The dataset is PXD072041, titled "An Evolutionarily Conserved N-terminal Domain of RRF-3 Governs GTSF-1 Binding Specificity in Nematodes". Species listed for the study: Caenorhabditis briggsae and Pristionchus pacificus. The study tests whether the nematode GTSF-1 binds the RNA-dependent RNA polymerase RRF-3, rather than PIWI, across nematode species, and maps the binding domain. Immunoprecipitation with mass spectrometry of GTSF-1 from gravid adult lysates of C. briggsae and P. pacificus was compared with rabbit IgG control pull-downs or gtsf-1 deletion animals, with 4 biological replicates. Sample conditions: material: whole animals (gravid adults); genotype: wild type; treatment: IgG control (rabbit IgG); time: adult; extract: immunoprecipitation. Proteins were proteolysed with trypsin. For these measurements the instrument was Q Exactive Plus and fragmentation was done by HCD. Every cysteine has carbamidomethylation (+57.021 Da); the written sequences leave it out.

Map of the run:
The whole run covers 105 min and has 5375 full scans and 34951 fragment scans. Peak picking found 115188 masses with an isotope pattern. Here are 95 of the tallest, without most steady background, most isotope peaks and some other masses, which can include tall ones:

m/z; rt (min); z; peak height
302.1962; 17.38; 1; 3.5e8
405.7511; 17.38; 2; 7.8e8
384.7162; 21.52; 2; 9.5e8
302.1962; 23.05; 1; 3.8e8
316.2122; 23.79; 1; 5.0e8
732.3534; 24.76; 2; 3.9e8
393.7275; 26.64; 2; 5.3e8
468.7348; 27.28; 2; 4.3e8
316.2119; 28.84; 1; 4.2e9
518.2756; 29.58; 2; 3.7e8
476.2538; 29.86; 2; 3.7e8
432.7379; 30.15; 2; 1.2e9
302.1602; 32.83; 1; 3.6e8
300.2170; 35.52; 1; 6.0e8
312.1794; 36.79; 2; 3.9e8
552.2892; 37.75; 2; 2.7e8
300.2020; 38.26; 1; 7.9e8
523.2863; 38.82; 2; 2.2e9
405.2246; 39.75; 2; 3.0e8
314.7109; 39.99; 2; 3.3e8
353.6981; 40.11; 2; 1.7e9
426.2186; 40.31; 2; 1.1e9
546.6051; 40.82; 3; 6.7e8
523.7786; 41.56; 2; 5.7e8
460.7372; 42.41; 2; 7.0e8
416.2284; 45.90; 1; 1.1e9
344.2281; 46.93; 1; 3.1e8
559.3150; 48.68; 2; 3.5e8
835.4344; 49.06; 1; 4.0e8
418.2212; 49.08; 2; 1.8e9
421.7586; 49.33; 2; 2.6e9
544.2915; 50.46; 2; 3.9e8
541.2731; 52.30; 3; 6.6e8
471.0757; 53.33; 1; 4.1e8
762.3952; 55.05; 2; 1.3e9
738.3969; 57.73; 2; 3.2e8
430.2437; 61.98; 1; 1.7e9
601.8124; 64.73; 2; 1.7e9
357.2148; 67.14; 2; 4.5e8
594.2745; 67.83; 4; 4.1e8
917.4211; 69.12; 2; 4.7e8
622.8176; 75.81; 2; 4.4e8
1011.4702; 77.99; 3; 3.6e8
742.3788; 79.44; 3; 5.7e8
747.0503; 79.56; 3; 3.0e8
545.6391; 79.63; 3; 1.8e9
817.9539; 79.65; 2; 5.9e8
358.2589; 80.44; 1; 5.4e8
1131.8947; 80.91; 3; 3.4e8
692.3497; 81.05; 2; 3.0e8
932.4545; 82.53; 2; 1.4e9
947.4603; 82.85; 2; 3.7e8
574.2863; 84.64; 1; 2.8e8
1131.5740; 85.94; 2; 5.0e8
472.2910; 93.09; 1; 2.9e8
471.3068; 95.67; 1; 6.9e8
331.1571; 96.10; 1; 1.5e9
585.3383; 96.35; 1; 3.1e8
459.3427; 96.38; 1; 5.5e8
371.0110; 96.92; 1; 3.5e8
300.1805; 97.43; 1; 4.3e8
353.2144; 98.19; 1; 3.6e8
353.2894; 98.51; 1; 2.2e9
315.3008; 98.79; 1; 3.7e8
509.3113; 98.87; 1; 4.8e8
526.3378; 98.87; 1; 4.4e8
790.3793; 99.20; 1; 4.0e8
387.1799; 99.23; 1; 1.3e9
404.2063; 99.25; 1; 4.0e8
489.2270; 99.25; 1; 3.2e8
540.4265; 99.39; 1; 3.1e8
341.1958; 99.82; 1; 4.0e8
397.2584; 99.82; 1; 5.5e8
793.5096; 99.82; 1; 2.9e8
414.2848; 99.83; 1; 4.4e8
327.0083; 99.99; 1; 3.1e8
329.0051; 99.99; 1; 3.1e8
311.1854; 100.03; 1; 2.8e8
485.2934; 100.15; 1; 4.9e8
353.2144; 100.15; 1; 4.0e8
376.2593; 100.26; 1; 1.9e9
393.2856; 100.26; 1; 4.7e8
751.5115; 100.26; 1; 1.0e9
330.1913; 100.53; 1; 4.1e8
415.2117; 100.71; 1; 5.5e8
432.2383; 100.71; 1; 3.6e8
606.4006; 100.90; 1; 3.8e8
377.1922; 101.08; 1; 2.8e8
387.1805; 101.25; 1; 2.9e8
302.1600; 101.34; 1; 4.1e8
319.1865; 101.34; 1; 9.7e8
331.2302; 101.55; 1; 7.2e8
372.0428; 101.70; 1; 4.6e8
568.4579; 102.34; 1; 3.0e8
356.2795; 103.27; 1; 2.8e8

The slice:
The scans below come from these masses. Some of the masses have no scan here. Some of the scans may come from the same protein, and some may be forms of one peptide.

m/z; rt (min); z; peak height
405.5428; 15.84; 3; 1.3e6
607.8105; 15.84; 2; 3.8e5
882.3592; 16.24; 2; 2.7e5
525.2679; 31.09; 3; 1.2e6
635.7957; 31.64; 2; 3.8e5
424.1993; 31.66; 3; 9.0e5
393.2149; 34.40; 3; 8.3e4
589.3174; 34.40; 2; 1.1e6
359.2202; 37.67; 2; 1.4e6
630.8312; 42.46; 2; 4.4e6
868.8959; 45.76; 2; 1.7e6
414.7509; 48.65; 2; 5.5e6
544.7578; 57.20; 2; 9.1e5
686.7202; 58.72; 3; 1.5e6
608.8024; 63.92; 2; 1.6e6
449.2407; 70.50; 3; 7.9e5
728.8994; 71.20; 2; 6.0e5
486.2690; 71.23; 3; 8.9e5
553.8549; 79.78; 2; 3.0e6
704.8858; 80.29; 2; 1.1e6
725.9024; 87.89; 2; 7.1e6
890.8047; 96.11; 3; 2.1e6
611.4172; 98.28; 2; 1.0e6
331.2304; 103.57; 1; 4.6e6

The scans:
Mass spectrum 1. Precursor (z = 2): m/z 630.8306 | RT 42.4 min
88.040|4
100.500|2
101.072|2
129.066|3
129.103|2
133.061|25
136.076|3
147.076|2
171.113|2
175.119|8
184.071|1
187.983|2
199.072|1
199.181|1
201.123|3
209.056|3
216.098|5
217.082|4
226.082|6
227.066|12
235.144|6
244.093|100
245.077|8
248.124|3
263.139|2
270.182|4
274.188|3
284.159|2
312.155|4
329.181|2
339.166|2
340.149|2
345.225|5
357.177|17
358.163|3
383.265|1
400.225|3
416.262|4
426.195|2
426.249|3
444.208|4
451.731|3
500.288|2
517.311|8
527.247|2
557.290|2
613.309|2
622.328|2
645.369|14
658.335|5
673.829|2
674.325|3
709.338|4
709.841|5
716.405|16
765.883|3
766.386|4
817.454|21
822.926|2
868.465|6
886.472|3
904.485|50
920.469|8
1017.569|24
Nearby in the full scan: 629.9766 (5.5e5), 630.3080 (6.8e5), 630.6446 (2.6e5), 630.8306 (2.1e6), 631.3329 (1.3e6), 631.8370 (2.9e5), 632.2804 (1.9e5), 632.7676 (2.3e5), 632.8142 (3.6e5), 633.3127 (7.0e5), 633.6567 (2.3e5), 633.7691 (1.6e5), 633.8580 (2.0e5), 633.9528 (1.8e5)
Match: DQLSTAQTAAVR [0.99]
Annotated peaks:
175.119: y1
274.188: y2
345.225: y3
416.262: y4
517.311: y5
645.369: y6
716.405: y7
817.454: y8
904.485: y9
1017.569: y10
244.093: b2
357.177: b3
444.208: b4
500.288: y5-NH3
400.225: y8-H2O++
886.472: y9-H2O
226.082: b2-H2O
227.066: b2-NH3
339.166: b3-H2O
340.149: b3-NH3
426.195: b4-H2O
527.247: b5-H2O
88.040: a1
216.098: a2
329.181: a3
171.113: internal AV
201.123: internal LS
101.072: imm. Q

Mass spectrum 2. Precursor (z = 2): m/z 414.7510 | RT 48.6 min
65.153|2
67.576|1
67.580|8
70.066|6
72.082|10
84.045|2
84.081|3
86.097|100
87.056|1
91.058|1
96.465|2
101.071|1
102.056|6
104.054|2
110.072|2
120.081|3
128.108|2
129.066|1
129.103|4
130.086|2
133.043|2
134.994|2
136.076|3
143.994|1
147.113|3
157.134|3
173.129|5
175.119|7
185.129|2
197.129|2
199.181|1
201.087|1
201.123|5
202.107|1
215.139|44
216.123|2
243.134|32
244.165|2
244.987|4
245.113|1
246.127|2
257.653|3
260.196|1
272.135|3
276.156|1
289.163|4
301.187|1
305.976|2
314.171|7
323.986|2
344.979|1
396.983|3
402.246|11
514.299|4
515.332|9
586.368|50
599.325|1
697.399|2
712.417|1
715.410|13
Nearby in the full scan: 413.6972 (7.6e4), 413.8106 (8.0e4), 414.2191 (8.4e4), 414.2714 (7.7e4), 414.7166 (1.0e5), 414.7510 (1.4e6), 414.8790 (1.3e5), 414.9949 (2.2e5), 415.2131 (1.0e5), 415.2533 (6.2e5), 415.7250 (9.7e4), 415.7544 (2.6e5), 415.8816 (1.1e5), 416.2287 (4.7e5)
Match: LEALINR [0.99]
Annotated peaks:
175.119: y1
289.163: y2
402.246: y3
515.332: y4
586.368: y5
715.410: y6
243.134: b2
314.171: b3
272.135: y2-NH3
697.399: y6-H2O
215.139: a2
157.134: internal AL-CO
185.129: internal AL
201.087: internal EA
84.045: imm. E-H2O
86.097: imm. L/I
87.056: imm. N
102.056: imm. E

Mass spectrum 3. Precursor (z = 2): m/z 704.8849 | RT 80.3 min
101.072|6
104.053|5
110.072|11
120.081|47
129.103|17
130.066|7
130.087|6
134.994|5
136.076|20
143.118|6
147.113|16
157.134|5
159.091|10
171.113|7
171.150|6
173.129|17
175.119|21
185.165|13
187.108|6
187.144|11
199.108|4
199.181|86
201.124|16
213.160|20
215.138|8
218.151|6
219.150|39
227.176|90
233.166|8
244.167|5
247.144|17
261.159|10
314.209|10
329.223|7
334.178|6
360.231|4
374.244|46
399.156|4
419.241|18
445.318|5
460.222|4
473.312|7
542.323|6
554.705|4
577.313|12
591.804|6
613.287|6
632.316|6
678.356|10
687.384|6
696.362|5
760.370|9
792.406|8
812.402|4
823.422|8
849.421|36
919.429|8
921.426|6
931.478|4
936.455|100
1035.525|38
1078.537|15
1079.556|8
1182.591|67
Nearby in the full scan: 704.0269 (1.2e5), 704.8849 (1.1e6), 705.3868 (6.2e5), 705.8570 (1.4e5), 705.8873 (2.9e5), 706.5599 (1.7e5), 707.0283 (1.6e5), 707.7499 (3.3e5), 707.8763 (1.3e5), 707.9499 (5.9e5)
Match: IIFVSGNTGTPFR [0.99]
Annotated peaks:
175.119: y1
419.241: y3
577.313: y5
678.356: y6
792.406: y7
849.421: y8
936.455: y9
1035.525: y10
1182.591: y11
591.804: y11++
227.176: b2
374.244: b3
473.312: b4
919.429: y9-NH3
460.222: y9-NH3++
199.181: a2
445.318: a4
171.113: internal TP-CO
187.108: internal VS
199.108: internal TP
219.150: internal FV-CO
233.166: internal IF-CO
247.144: internal FV
261.159: internal IF
334.178: internal FVS
360.231: internal IFV
120.081: imm. F

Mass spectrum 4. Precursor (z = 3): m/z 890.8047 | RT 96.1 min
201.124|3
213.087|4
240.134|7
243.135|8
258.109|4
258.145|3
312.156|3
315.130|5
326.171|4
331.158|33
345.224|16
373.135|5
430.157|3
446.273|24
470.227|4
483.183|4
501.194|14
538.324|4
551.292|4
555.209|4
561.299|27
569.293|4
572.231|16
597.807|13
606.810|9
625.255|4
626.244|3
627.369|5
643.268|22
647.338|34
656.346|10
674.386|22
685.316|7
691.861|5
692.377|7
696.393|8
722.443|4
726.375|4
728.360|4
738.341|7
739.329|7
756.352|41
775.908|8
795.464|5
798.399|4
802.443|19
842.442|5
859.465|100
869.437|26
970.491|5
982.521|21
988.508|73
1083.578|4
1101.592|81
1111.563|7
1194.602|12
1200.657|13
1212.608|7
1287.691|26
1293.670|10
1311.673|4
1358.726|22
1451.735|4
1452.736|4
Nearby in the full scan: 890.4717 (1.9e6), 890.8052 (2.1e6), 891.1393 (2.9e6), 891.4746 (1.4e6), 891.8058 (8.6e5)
Match: AADDQAAILIETVASVLEGQIDTGLR with an M+1 precursor [0.99]
Annotated peaks:
345.224: y3
446.273: y4
561.299: y5
674.386: y6
802.443: y7
859.465: y8
988.508: y9
1101.592: y10
1200.657: y11
1287.691: y12
1358.726: y13
258.109: b3
373.135: b4
501.194: b5
572.231: b6
643.268: b7
756.352: b8
869.437: b9
982.521: b10
1111.563: b11
1212.608: b12
1311.673: b13
842.442: y8-NH3
970.491: y9-H2O
1083.578: y10-H2O
483.183: b5-H2O
555.209: b6-NH3
625.255: b7-H2O
626.244: b7-NH3
738.341: b8-H2O
739.329: b8-NH3
1194.602: b12-H2O
1293.670: b13-H2O
1451.735: b15-H2O
728.360: a8
201.124: internal TV
240.134: internal VAS-H2O
243.135: internal IE
258.145: internal VAS
315.130: internal DQA
430.157: internal ADDQ
1452.736: b15-H2O iso1

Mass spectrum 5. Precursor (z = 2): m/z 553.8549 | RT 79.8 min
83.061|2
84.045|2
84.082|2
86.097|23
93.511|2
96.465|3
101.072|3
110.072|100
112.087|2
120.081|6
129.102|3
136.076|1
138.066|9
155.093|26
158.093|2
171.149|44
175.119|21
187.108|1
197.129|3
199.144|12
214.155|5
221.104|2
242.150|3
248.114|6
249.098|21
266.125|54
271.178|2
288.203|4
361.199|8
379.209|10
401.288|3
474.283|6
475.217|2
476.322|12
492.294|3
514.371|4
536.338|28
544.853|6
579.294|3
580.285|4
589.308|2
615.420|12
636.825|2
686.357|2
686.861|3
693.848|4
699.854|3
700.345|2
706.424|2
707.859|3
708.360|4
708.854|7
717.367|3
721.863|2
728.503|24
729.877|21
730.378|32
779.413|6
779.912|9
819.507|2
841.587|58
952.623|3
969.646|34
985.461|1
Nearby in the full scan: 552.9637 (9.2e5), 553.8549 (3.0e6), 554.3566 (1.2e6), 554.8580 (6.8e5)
Match: HQILTLLLR [0.99]
Annotated peaks:
175.119: y1
288.203: y2
401.288: y3
514.371: y4
615.420: y5
728.503: y6
841.587: y7
969.646: y8
266.125: b2
379.209: b3
492.294: b4
706.424: b6
819.507: b7
158.093: y1-NH3
271.178: y2-NH3
952.623: y8-NH3
476.322: y8-H2O++
248.114: b2-H2O
249.098: b2-NH3
361.199: b3-H2O
474.283: b4-H2O
544.853: prec-H2O++
214.155: internal QI-CO
242.150: internal QI
84.045: imm. Q-NH3
86.097: imm. L/I
101.072: imm. Q
110.072: imm. H
112.087: imm. R-NH3

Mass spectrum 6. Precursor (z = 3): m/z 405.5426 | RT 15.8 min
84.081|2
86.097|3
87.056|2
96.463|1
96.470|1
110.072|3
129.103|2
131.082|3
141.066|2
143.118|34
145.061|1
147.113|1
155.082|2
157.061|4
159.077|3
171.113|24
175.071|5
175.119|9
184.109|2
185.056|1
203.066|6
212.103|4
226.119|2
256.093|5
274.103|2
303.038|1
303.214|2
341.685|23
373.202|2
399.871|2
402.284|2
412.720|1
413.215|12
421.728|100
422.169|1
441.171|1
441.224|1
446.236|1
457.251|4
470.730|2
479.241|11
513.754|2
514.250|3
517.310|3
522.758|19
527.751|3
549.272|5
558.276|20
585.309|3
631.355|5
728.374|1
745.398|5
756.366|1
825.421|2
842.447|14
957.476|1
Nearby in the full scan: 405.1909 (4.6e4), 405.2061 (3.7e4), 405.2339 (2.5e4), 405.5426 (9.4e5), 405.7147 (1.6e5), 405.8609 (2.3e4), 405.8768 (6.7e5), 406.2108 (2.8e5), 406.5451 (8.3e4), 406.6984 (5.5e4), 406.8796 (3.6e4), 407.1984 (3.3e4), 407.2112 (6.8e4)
Match: VASDPNNDVKR [0.99]
Annotated peaks:
175.119: y1
303.214: y2
402.284: y3
517.310: y4
631.355: y5
745.398: y6
373.202: y6++
842.447: y7
421.728: y7++
957.476: y8
479.241: y8++
522.758: y9++
558.276: y10++
171.113: b2
728.374: y6-NH3
825.421: y7-NH3
412.720: y7-H2O++
413.215: y7-NH3++
470.730: y8-NH3++
513.754: y9-H2O++
514.250: y9-NH3++
549.272: y10-H2O++
143.118: a2
399.871: prec-NH3+++
131.082: internal AS-CO
141.066: internal AS-H2O
159.077: internal AS
175.071: internal SD-CO
184.109: internal PN-CO
185.056: internal SD-H2O
203.066: internal SD
212.103: internal PN
256.093: internal ASD-H2O
274.103: internal ASD
441.171: internal DPNN
84.081: imm. K-NH3
87.056: imm. N

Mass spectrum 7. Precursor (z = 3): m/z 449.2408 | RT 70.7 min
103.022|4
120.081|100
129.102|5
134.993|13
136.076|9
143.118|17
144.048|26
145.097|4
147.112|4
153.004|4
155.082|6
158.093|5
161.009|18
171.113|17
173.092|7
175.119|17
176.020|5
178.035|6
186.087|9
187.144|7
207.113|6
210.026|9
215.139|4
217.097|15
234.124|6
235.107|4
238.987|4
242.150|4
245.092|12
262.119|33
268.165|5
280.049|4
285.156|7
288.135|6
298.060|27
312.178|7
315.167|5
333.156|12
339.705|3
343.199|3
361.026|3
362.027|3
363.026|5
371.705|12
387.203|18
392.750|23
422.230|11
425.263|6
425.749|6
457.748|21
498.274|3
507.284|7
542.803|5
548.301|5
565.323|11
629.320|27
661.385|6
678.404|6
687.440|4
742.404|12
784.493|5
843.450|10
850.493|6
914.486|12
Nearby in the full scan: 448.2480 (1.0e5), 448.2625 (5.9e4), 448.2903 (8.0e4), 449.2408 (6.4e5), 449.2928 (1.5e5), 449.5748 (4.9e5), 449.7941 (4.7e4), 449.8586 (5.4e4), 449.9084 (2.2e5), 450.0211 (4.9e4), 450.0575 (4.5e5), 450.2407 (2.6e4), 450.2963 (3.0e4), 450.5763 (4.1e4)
Match: FNAVATLGM(ox)IHR [0.99]
Annotated peaks:
175.119: y1
312.178: y2
425.263: y3
629.320: y5
315.167: y5++
742.404: y6
371.705: y6++
843.450: y7
422.230: y7++
914.486: y8
457.748: y8++
507.284: y9++
542.803: y10++
262.119: b2
333.156: b3
158.093: y1-NH3
565.323: y5-CH4SO
678.404: y6-CH4SO
339.705: y6-CH4SO++
850.493: y8-CH4SO
425.749: y8-CH4SO++
498.274: y9-H2O++
245.092: b2-NH3
234.124: a2
143.118: internal AV-CO
145.097: internal AT-CO
155.082: internal AT-H2O
171.113: internal AV
173.092: internal AT
186.087: internal NA
187.144: internal TL-CO
215.139: internal TL
242.150: internal AVA
285.156: internal NAV
343.199: internal AVAT
120.081: imm. F

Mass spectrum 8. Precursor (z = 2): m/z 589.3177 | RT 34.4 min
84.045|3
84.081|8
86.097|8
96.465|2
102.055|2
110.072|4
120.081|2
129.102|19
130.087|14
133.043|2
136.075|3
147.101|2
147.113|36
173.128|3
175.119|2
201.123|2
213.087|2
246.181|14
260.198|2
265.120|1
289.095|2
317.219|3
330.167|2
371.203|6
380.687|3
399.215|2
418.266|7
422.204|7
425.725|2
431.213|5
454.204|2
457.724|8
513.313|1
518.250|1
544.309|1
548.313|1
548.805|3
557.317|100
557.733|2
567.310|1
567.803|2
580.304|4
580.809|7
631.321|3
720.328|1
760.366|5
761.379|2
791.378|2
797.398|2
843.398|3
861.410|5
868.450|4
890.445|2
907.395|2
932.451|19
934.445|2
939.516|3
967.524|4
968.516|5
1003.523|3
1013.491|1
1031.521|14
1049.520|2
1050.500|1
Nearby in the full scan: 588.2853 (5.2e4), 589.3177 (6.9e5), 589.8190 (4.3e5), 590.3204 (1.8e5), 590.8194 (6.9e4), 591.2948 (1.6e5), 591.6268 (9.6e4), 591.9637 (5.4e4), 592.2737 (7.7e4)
Match: RVDM(ox)IETAVK [0.99]
Annotated peaks:
147.113: y1
246.181: y2
317.219: y3
418.266: y4
371.203: b3
631.321: b5
760.366: b6
380.687: b6++
861.410: b7
431.213: b7++
932.451: b8
1031.521: b9
129.102: y1-H2O
130.087: y1-NH3
843.398: b7-H2O
422.204: b7-H2O++
868.450: b8-CH4SO
457.724: b8-H2O++
967.524: b9-CH4SO
1003.523: a9
557.317: prec-CH4SO++
580.809: prec-NH3++
84.045: imm. E-H2O
84.081: imm. K-NH3
86.097: imm. L/I
102.055: imm. E

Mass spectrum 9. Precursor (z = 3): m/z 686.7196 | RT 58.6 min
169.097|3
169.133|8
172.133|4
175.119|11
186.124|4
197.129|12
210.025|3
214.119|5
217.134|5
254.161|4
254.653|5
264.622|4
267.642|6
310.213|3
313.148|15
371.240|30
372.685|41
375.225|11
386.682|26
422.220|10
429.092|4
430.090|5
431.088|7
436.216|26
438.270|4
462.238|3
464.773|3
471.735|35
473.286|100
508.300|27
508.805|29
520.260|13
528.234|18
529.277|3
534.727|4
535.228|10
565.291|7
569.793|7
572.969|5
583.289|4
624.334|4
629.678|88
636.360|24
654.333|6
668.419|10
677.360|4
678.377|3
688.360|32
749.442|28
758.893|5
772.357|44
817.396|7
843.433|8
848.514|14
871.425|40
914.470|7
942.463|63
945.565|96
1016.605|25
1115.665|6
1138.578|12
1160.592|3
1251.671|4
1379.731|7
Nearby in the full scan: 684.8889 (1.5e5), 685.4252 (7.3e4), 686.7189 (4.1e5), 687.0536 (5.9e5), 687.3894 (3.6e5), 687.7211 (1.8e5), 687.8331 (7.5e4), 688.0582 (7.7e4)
Match: unassigned

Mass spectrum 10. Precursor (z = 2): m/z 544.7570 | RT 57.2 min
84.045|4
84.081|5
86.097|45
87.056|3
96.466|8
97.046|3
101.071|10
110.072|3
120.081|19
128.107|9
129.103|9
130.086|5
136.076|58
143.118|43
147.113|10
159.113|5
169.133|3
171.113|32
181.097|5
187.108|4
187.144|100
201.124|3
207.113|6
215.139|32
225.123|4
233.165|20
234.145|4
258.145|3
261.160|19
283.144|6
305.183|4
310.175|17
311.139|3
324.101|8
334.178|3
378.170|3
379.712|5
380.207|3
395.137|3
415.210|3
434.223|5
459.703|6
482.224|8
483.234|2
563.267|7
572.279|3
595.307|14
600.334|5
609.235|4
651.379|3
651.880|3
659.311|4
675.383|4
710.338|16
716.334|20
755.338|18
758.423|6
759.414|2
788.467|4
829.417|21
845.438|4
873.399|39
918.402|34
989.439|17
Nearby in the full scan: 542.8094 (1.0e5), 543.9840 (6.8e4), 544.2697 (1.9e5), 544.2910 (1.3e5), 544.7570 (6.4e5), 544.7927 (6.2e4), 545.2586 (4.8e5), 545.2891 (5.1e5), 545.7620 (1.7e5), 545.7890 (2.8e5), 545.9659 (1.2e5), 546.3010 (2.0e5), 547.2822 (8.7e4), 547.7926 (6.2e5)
Match: VAYCLGDYK [0.99]
Annotated peaks:
147.113: y1
310.175: y2
482.224: y4
595.307: y5
755.338: y6
378.170: y6++
918.402: y7
459.703: y7++
989.439: y8
171.113: b2
334.178: b3
129.103: y1-H2O
130.086: y1-NH3
143.118: a2
324.101: internal YC
395.137: internal AYC
84.081: imm. K-NH3
86.097: imm. L/I
136.076: imm. Y

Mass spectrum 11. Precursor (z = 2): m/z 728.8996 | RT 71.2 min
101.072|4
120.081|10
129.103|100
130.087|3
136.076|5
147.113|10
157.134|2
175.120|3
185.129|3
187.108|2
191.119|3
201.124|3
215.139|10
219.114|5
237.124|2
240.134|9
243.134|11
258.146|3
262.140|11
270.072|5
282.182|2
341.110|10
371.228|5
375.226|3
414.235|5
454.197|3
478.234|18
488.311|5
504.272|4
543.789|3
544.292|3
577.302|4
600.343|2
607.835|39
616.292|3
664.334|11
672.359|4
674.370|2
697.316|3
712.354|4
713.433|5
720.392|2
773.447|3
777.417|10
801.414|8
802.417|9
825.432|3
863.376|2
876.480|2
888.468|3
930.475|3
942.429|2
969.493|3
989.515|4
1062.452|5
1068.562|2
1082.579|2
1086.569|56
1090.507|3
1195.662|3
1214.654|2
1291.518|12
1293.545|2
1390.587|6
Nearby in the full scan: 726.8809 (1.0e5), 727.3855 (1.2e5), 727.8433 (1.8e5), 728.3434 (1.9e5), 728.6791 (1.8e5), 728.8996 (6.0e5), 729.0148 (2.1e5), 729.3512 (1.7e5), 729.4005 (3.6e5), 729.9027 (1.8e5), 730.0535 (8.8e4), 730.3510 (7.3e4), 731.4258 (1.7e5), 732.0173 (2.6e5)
Match: LEKPTDVADIIDK [0.99]
Annotated peaks:
147.113: y1
262.140: y2
375.226: y3
488.311: y4
674.370: y6
773.447: y7
888.468: y8
989.515: y9
1086.569: y10
543.789: y10++
1214.654: y11
607.835: y11++
672.359: y12++
243.134: b2
371.228: b3
969.493: b9
1082.579: b10
1195.662: b11
129.103: y1-H2O
130.087: y1-NH3
1068.562: y10-H2O
215.139: a2
720.392: prec-NH3++
544.292: y10++ iso1

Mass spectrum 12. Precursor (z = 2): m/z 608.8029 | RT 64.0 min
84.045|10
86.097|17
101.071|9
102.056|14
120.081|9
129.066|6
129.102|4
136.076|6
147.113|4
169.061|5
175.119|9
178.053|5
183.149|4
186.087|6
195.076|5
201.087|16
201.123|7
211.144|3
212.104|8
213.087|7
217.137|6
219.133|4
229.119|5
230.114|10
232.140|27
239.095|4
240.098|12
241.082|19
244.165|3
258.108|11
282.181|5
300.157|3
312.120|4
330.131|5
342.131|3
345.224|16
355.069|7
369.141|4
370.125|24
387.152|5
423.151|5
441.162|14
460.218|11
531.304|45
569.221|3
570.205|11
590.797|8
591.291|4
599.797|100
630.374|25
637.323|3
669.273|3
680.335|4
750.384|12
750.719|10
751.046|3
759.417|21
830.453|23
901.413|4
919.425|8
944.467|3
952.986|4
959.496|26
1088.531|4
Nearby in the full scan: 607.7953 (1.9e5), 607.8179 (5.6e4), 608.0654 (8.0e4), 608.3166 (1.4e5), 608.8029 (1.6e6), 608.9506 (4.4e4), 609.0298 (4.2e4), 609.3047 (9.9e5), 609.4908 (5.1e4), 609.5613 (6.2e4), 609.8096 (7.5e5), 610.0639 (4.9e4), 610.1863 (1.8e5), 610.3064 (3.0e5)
Match: QEEAEVWIGR [0.99]
Annotated peaks:
175.119: y1
232.140: y2
345.224: y3
531.304: y4
630.374: y5
759.417: y6
830.453: y7
959.496: y8
1088.531: y9
258.108: b2
387.152: b3
240.098: b2-H2O
241.082: b2-NH3
369.141: b3-H2O
370.125: b3-NH3
441.162: b4-NH3
569.221: b5-H2O
570.205: b5-NH3
669.273: b6-NH3
101.071: a1
230.114: a2
599.797: prec-H2O++
201.087: internal EA
201.123: internal EV-CO
229.119: internal EV
300.157: internal AEV
312.120: internal EEA-H2O
330.131: internal EEA
84.045: imm. E-H2O
86.097: imm. L/I
102.056: imm. E

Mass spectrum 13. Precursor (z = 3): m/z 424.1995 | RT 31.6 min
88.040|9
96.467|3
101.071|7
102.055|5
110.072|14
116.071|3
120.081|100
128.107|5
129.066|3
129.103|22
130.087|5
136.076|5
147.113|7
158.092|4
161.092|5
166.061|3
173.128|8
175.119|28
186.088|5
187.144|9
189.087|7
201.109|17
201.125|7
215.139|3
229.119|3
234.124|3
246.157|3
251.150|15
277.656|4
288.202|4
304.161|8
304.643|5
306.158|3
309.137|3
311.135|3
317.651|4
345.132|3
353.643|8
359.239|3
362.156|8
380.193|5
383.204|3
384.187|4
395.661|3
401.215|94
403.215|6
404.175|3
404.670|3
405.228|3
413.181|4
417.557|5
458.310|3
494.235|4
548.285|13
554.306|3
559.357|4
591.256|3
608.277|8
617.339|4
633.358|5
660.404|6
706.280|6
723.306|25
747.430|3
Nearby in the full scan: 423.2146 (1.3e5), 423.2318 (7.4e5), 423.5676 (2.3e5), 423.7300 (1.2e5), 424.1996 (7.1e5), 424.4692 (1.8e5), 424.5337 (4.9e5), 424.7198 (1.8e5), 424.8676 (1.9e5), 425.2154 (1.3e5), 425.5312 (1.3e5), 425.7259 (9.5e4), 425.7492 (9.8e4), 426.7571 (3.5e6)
Match: LHENNDFPER [0.99]
Annotated peaks:
175.119: y1
304.161: y2
401.215: y3
201.109: y3++
548.285: y4
251.150: b2
380.193: b3
494.235: b4
608.277: b5
304.643: b5++
723.306: b6
362.156: b6++
158.092: y1-NH3
383.204: y3-H2O
384.187: y3-NH3
591.256: b5-NH3
706.280: b6-NH3
353.643: b6-NH3++
88.040: imm. D
102.055: imm. E
110.072: imm. H
120.081: imm. F

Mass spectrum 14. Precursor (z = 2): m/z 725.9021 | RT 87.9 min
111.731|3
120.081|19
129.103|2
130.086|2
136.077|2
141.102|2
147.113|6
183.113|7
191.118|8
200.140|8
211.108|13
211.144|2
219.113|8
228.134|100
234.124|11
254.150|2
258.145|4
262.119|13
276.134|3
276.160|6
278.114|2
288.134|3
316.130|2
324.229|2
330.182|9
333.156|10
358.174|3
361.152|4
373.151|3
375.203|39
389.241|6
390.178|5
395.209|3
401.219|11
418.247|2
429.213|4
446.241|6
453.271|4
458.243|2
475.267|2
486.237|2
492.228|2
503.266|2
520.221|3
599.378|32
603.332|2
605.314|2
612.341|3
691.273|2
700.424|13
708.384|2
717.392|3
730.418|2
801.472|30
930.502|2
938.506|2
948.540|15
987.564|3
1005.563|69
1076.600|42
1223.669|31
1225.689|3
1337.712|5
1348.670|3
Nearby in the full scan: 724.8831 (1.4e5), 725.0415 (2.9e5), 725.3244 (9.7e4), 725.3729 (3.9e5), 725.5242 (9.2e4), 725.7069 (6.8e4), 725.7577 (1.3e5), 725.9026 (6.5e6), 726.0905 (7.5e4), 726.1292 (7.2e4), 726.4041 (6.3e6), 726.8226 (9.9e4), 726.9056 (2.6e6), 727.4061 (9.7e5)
Match: INFAGFTTPLLEK [0.75]
Annotated peaks:
147.113: y1
389.241: y3
599.378: y5
700.424: y6
801.472: y7
948.540: y8
1005.563: y9
1076.600: y10
1223.669: y11
612.341: y11++
1337.712: y12
228.134: b2
375.203: b3
446.241: b4
503.266: b5
129.103: y1-H2O
130.086: y1-NH3
258.145: y2-H2O
603.332: y11-H2O++
211.108: b2-NH3
358.174: b3-NH3
429.213: b4-NH3
486.237: b5-NH3
200.140: a2
418.247: a4
475.267: a5
717.392: prec-NH3++
191.118: internal FA-CO
211.144: internal PL
219.113: internal FA
234.124: internal NF-CO
262.119: internal NF
276.134: internal FAG
324.229: internal PLL
333.156: internal NFA
390.178: internal NFAG
453.271: internal PLLE
120.081: imm. F

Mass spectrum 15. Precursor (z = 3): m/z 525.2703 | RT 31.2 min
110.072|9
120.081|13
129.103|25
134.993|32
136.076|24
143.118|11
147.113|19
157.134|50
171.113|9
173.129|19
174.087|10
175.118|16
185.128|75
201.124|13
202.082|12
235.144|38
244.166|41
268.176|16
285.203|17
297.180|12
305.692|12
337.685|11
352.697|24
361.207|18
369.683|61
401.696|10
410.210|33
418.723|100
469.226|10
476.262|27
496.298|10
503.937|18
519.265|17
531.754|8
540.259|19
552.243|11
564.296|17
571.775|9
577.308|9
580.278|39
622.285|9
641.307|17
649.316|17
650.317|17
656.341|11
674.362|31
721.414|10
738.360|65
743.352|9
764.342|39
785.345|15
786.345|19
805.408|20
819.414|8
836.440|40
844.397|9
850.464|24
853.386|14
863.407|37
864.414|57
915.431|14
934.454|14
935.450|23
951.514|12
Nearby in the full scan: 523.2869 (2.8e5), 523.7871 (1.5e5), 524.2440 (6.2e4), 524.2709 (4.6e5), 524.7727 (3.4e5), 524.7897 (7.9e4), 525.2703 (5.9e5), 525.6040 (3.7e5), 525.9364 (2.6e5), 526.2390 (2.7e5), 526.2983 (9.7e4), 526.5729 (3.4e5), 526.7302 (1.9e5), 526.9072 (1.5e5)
Match: KRPGGPQDPTAFM(ox)R [0.99]
Annotated peaks:
175.118: y1
469.226: y3
540.259: y4
641.307: y5
738.360: y6
369.683: y6++
853.386: y7
285.203: b2
496.298: b5
297.180: b6++
721.414: b7
361.207: b7++
836.440: b8
418.723: b8++
476.262: y4-CH4SO
577.308: y5-CH4SO
674.362: y6-CH4SO
337.685: y6-CH4SO++
268.176: b2-NH3
352.697: b7-NH3++
819.414: b8-NH3
410.210: b8-NH3++
503.937: prec-CH4SO+++
519.265: prec-H2O+++
552.243: internal PGGPQD
120.081: imm. F

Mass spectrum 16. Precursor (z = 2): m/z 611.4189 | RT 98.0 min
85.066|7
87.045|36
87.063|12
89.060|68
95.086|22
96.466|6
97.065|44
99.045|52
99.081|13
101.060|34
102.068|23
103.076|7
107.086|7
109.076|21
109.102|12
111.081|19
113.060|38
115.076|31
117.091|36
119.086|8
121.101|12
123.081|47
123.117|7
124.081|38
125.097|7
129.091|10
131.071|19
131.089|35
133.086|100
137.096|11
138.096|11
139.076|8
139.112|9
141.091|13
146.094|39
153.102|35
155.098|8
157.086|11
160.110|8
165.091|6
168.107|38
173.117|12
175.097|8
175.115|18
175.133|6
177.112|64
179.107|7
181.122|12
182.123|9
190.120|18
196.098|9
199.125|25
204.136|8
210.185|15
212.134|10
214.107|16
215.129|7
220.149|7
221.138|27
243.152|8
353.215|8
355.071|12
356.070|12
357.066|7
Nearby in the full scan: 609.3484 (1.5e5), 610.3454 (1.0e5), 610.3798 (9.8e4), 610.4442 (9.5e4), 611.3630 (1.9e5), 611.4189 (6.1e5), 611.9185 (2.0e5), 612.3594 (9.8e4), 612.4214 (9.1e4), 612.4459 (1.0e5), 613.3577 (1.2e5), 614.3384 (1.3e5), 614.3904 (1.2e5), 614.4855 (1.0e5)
Match: no confident match

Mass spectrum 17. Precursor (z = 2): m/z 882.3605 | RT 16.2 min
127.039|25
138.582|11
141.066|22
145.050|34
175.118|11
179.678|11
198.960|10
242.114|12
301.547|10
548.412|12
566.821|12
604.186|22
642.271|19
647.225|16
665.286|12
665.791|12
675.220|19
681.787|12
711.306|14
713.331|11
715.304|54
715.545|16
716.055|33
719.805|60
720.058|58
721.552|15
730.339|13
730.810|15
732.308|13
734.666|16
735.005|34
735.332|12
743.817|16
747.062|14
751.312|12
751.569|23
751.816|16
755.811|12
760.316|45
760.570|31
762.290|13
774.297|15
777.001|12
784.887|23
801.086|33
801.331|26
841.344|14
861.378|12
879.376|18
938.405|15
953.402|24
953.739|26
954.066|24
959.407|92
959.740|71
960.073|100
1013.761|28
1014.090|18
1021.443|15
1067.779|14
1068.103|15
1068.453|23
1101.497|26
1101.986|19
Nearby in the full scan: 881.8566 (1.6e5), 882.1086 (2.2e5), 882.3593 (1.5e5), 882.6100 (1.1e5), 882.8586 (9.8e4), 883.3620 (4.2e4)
Match: unassigned

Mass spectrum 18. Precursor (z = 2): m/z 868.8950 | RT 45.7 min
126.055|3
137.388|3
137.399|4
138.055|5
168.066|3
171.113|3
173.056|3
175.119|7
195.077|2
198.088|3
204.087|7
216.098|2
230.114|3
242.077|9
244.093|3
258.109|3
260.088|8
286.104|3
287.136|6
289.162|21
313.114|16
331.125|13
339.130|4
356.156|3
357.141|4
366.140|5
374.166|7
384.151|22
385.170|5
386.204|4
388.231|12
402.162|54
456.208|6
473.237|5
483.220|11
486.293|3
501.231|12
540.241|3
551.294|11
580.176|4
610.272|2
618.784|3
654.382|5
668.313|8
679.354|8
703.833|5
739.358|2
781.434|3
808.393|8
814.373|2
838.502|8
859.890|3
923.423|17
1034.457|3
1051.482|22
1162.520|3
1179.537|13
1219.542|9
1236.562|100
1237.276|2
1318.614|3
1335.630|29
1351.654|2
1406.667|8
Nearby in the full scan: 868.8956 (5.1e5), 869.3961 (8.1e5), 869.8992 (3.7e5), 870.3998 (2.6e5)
Match: DGSAAVGQQDEQYVNR [0.99]
Annotated peaks:
175.119: y1
289.162: y2
388.231: y3
551.294: y4
679.354: y5
808.393: y6
923.423: y7
1051.482: y8
1179.537: y9
1236.562: y10
618.784: y10++
1335.630: y11
668.313: y11++
1406.667: y12
703.833: y12++
739.358: y13++
173.056: b2
260.088: b3
331.125: b4
402.162: b5
501.231: b6
814.373: b9
1034.457: y8-NH3
1162.520: y9-NH3
1219.542: y10-NH3
610.272: y10-NH3++
1318.614: y11-NH3
242.077: b3-H2O
313.114: b4-H2O
384.151: b5-H2O
483.220: b6-H2O
540.241: b7-H2O
374.166: a5
473.237: a6
859.890: prec-H2O++
171.113: internal AV
198.088: internal GSA-H2O
216.098: internal GSA
230.114: internal SAA
244.093: internal QD
258.109: internal EQ
287.136: internal GSAA

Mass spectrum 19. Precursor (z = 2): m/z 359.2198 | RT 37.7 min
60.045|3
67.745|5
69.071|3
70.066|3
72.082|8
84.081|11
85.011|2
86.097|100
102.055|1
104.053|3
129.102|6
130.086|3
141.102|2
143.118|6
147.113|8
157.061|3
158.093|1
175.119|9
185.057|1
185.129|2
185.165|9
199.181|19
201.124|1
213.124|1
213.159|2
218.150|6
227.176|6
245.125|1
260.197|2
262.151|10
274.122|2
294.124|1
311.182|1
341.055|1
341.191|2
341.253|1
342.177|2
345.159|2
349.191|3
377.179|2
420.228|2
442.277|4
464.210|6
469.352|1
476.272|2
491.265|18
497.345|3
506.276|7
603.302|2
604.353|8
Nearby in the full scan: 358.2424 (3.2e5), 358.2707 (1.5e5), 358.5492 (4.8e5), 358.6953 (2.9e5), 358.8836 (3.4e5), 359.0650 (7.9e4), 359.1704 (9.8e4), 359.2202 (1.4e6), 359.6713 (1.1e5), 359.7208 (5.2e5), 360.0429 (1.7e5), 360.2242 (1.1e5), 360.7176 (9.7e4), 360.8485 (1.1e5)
Match: ILAAMAK [0.99]
Annotated peaks:
147.113: y1
218.150: y2
349.191: y3
420.228: y4
491.265: y5
604.353: y6
227.176: b2
129.102: y1-H2O
130.086: y1-NH3
201.124: y2-NH3
199.181: a2
185.129: internal LA
274.122: internal AAM
345.159: internal AAMA
84.081: imm. K-NH3
86.097: imm. L/I
104.053: imm. M

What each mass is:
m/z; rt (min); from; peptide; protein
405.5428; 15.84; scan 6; VASDPNNDVKR; Rpn-2 (A0A454XI76)
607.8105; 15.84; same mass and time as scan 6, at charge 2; VASDPNNDVKR; Rpn-2 (A0A454XI76)
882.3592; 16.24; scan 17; unlabelled; -
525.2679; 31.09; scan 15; KRPGGPQDPTAFM(ox)R; Rpn-2 (A0A454XI76)
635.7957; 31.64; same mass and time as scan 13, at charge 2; LHENNDFPER; Rpn-2 (A0A454XI76)
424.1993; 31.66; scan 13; LHENNDFPER; Rpn-2 (A0A454XI76)
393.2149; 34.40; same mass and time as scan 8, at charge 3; RVDM(ox)IETAVK; Rpn-2 (A0A454XI76)
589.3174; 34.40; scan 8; RVDM(ox)IETAVK; Rpn-2 (A0A454XI76)
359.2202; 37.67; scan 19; ILAAMAK; Rpn-2 (A0A454XI76)
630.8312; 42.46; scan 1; DQLSTAQTAAVR; Rpn-2 (A0A454XI76)
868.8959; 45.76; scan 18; DGSAAVGQQDEQYVNR; Rpn-2 (A0A454XI76)
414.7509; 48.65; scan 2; LEALINR; Rpn-2 (A0A454XI76)
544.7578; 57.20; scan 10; VAYCLGDYK; Rpn-2 (A0A454XI76)
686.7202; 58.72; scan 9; unlabelled; -
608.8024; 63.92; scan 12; QEEAEVWIGR; Rpn-2 (A0A454XI76)
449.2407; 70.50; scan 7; FNAVATLGM(ox)IHR; Rpn-2 (A0A454XI76)
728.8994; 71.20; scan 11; LEKPTDVADIIDK; Rpn-2 (A0A454XI76)
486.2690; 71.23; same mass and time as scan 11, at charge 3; LEKPTDVADIIDK; Rpn-2 (A0A454XI76)
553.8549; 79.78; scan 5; HQILTLLLR; Rpn-2 (A0A454XI76)
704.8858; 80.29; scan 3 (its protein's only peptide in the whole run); IIFVSGNTGTPFR; Uncharacterized protein (A0A2A6CTQ0) (rests on one peptide)
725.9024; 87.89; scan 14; INFAGFTTPLLEK (uncertain); -
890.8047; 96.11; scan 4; AADDQAAILIETVASVLEGQIDTGLR with an M+1 precursor; Rpn-2 (A0A454XI76)
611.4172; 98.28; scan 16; unlabelled; -
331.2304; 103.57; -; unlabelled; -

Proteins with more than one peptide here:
- Scans 1, 2, 4, 5, 6, 7, 8, 10, 11, 12, 13, 15, 18 and 19: 14 peptides of Rpn-2 (WBGene00106958, A0A454XI76, Pristionchus pacificus). These scans cover residues 11-24, 66-75, 85-93, 112-127, 150-156, 179-223, 243-255, 288-294, 439-450, 501-512, 598-607 and 645-655 of its 667 residues.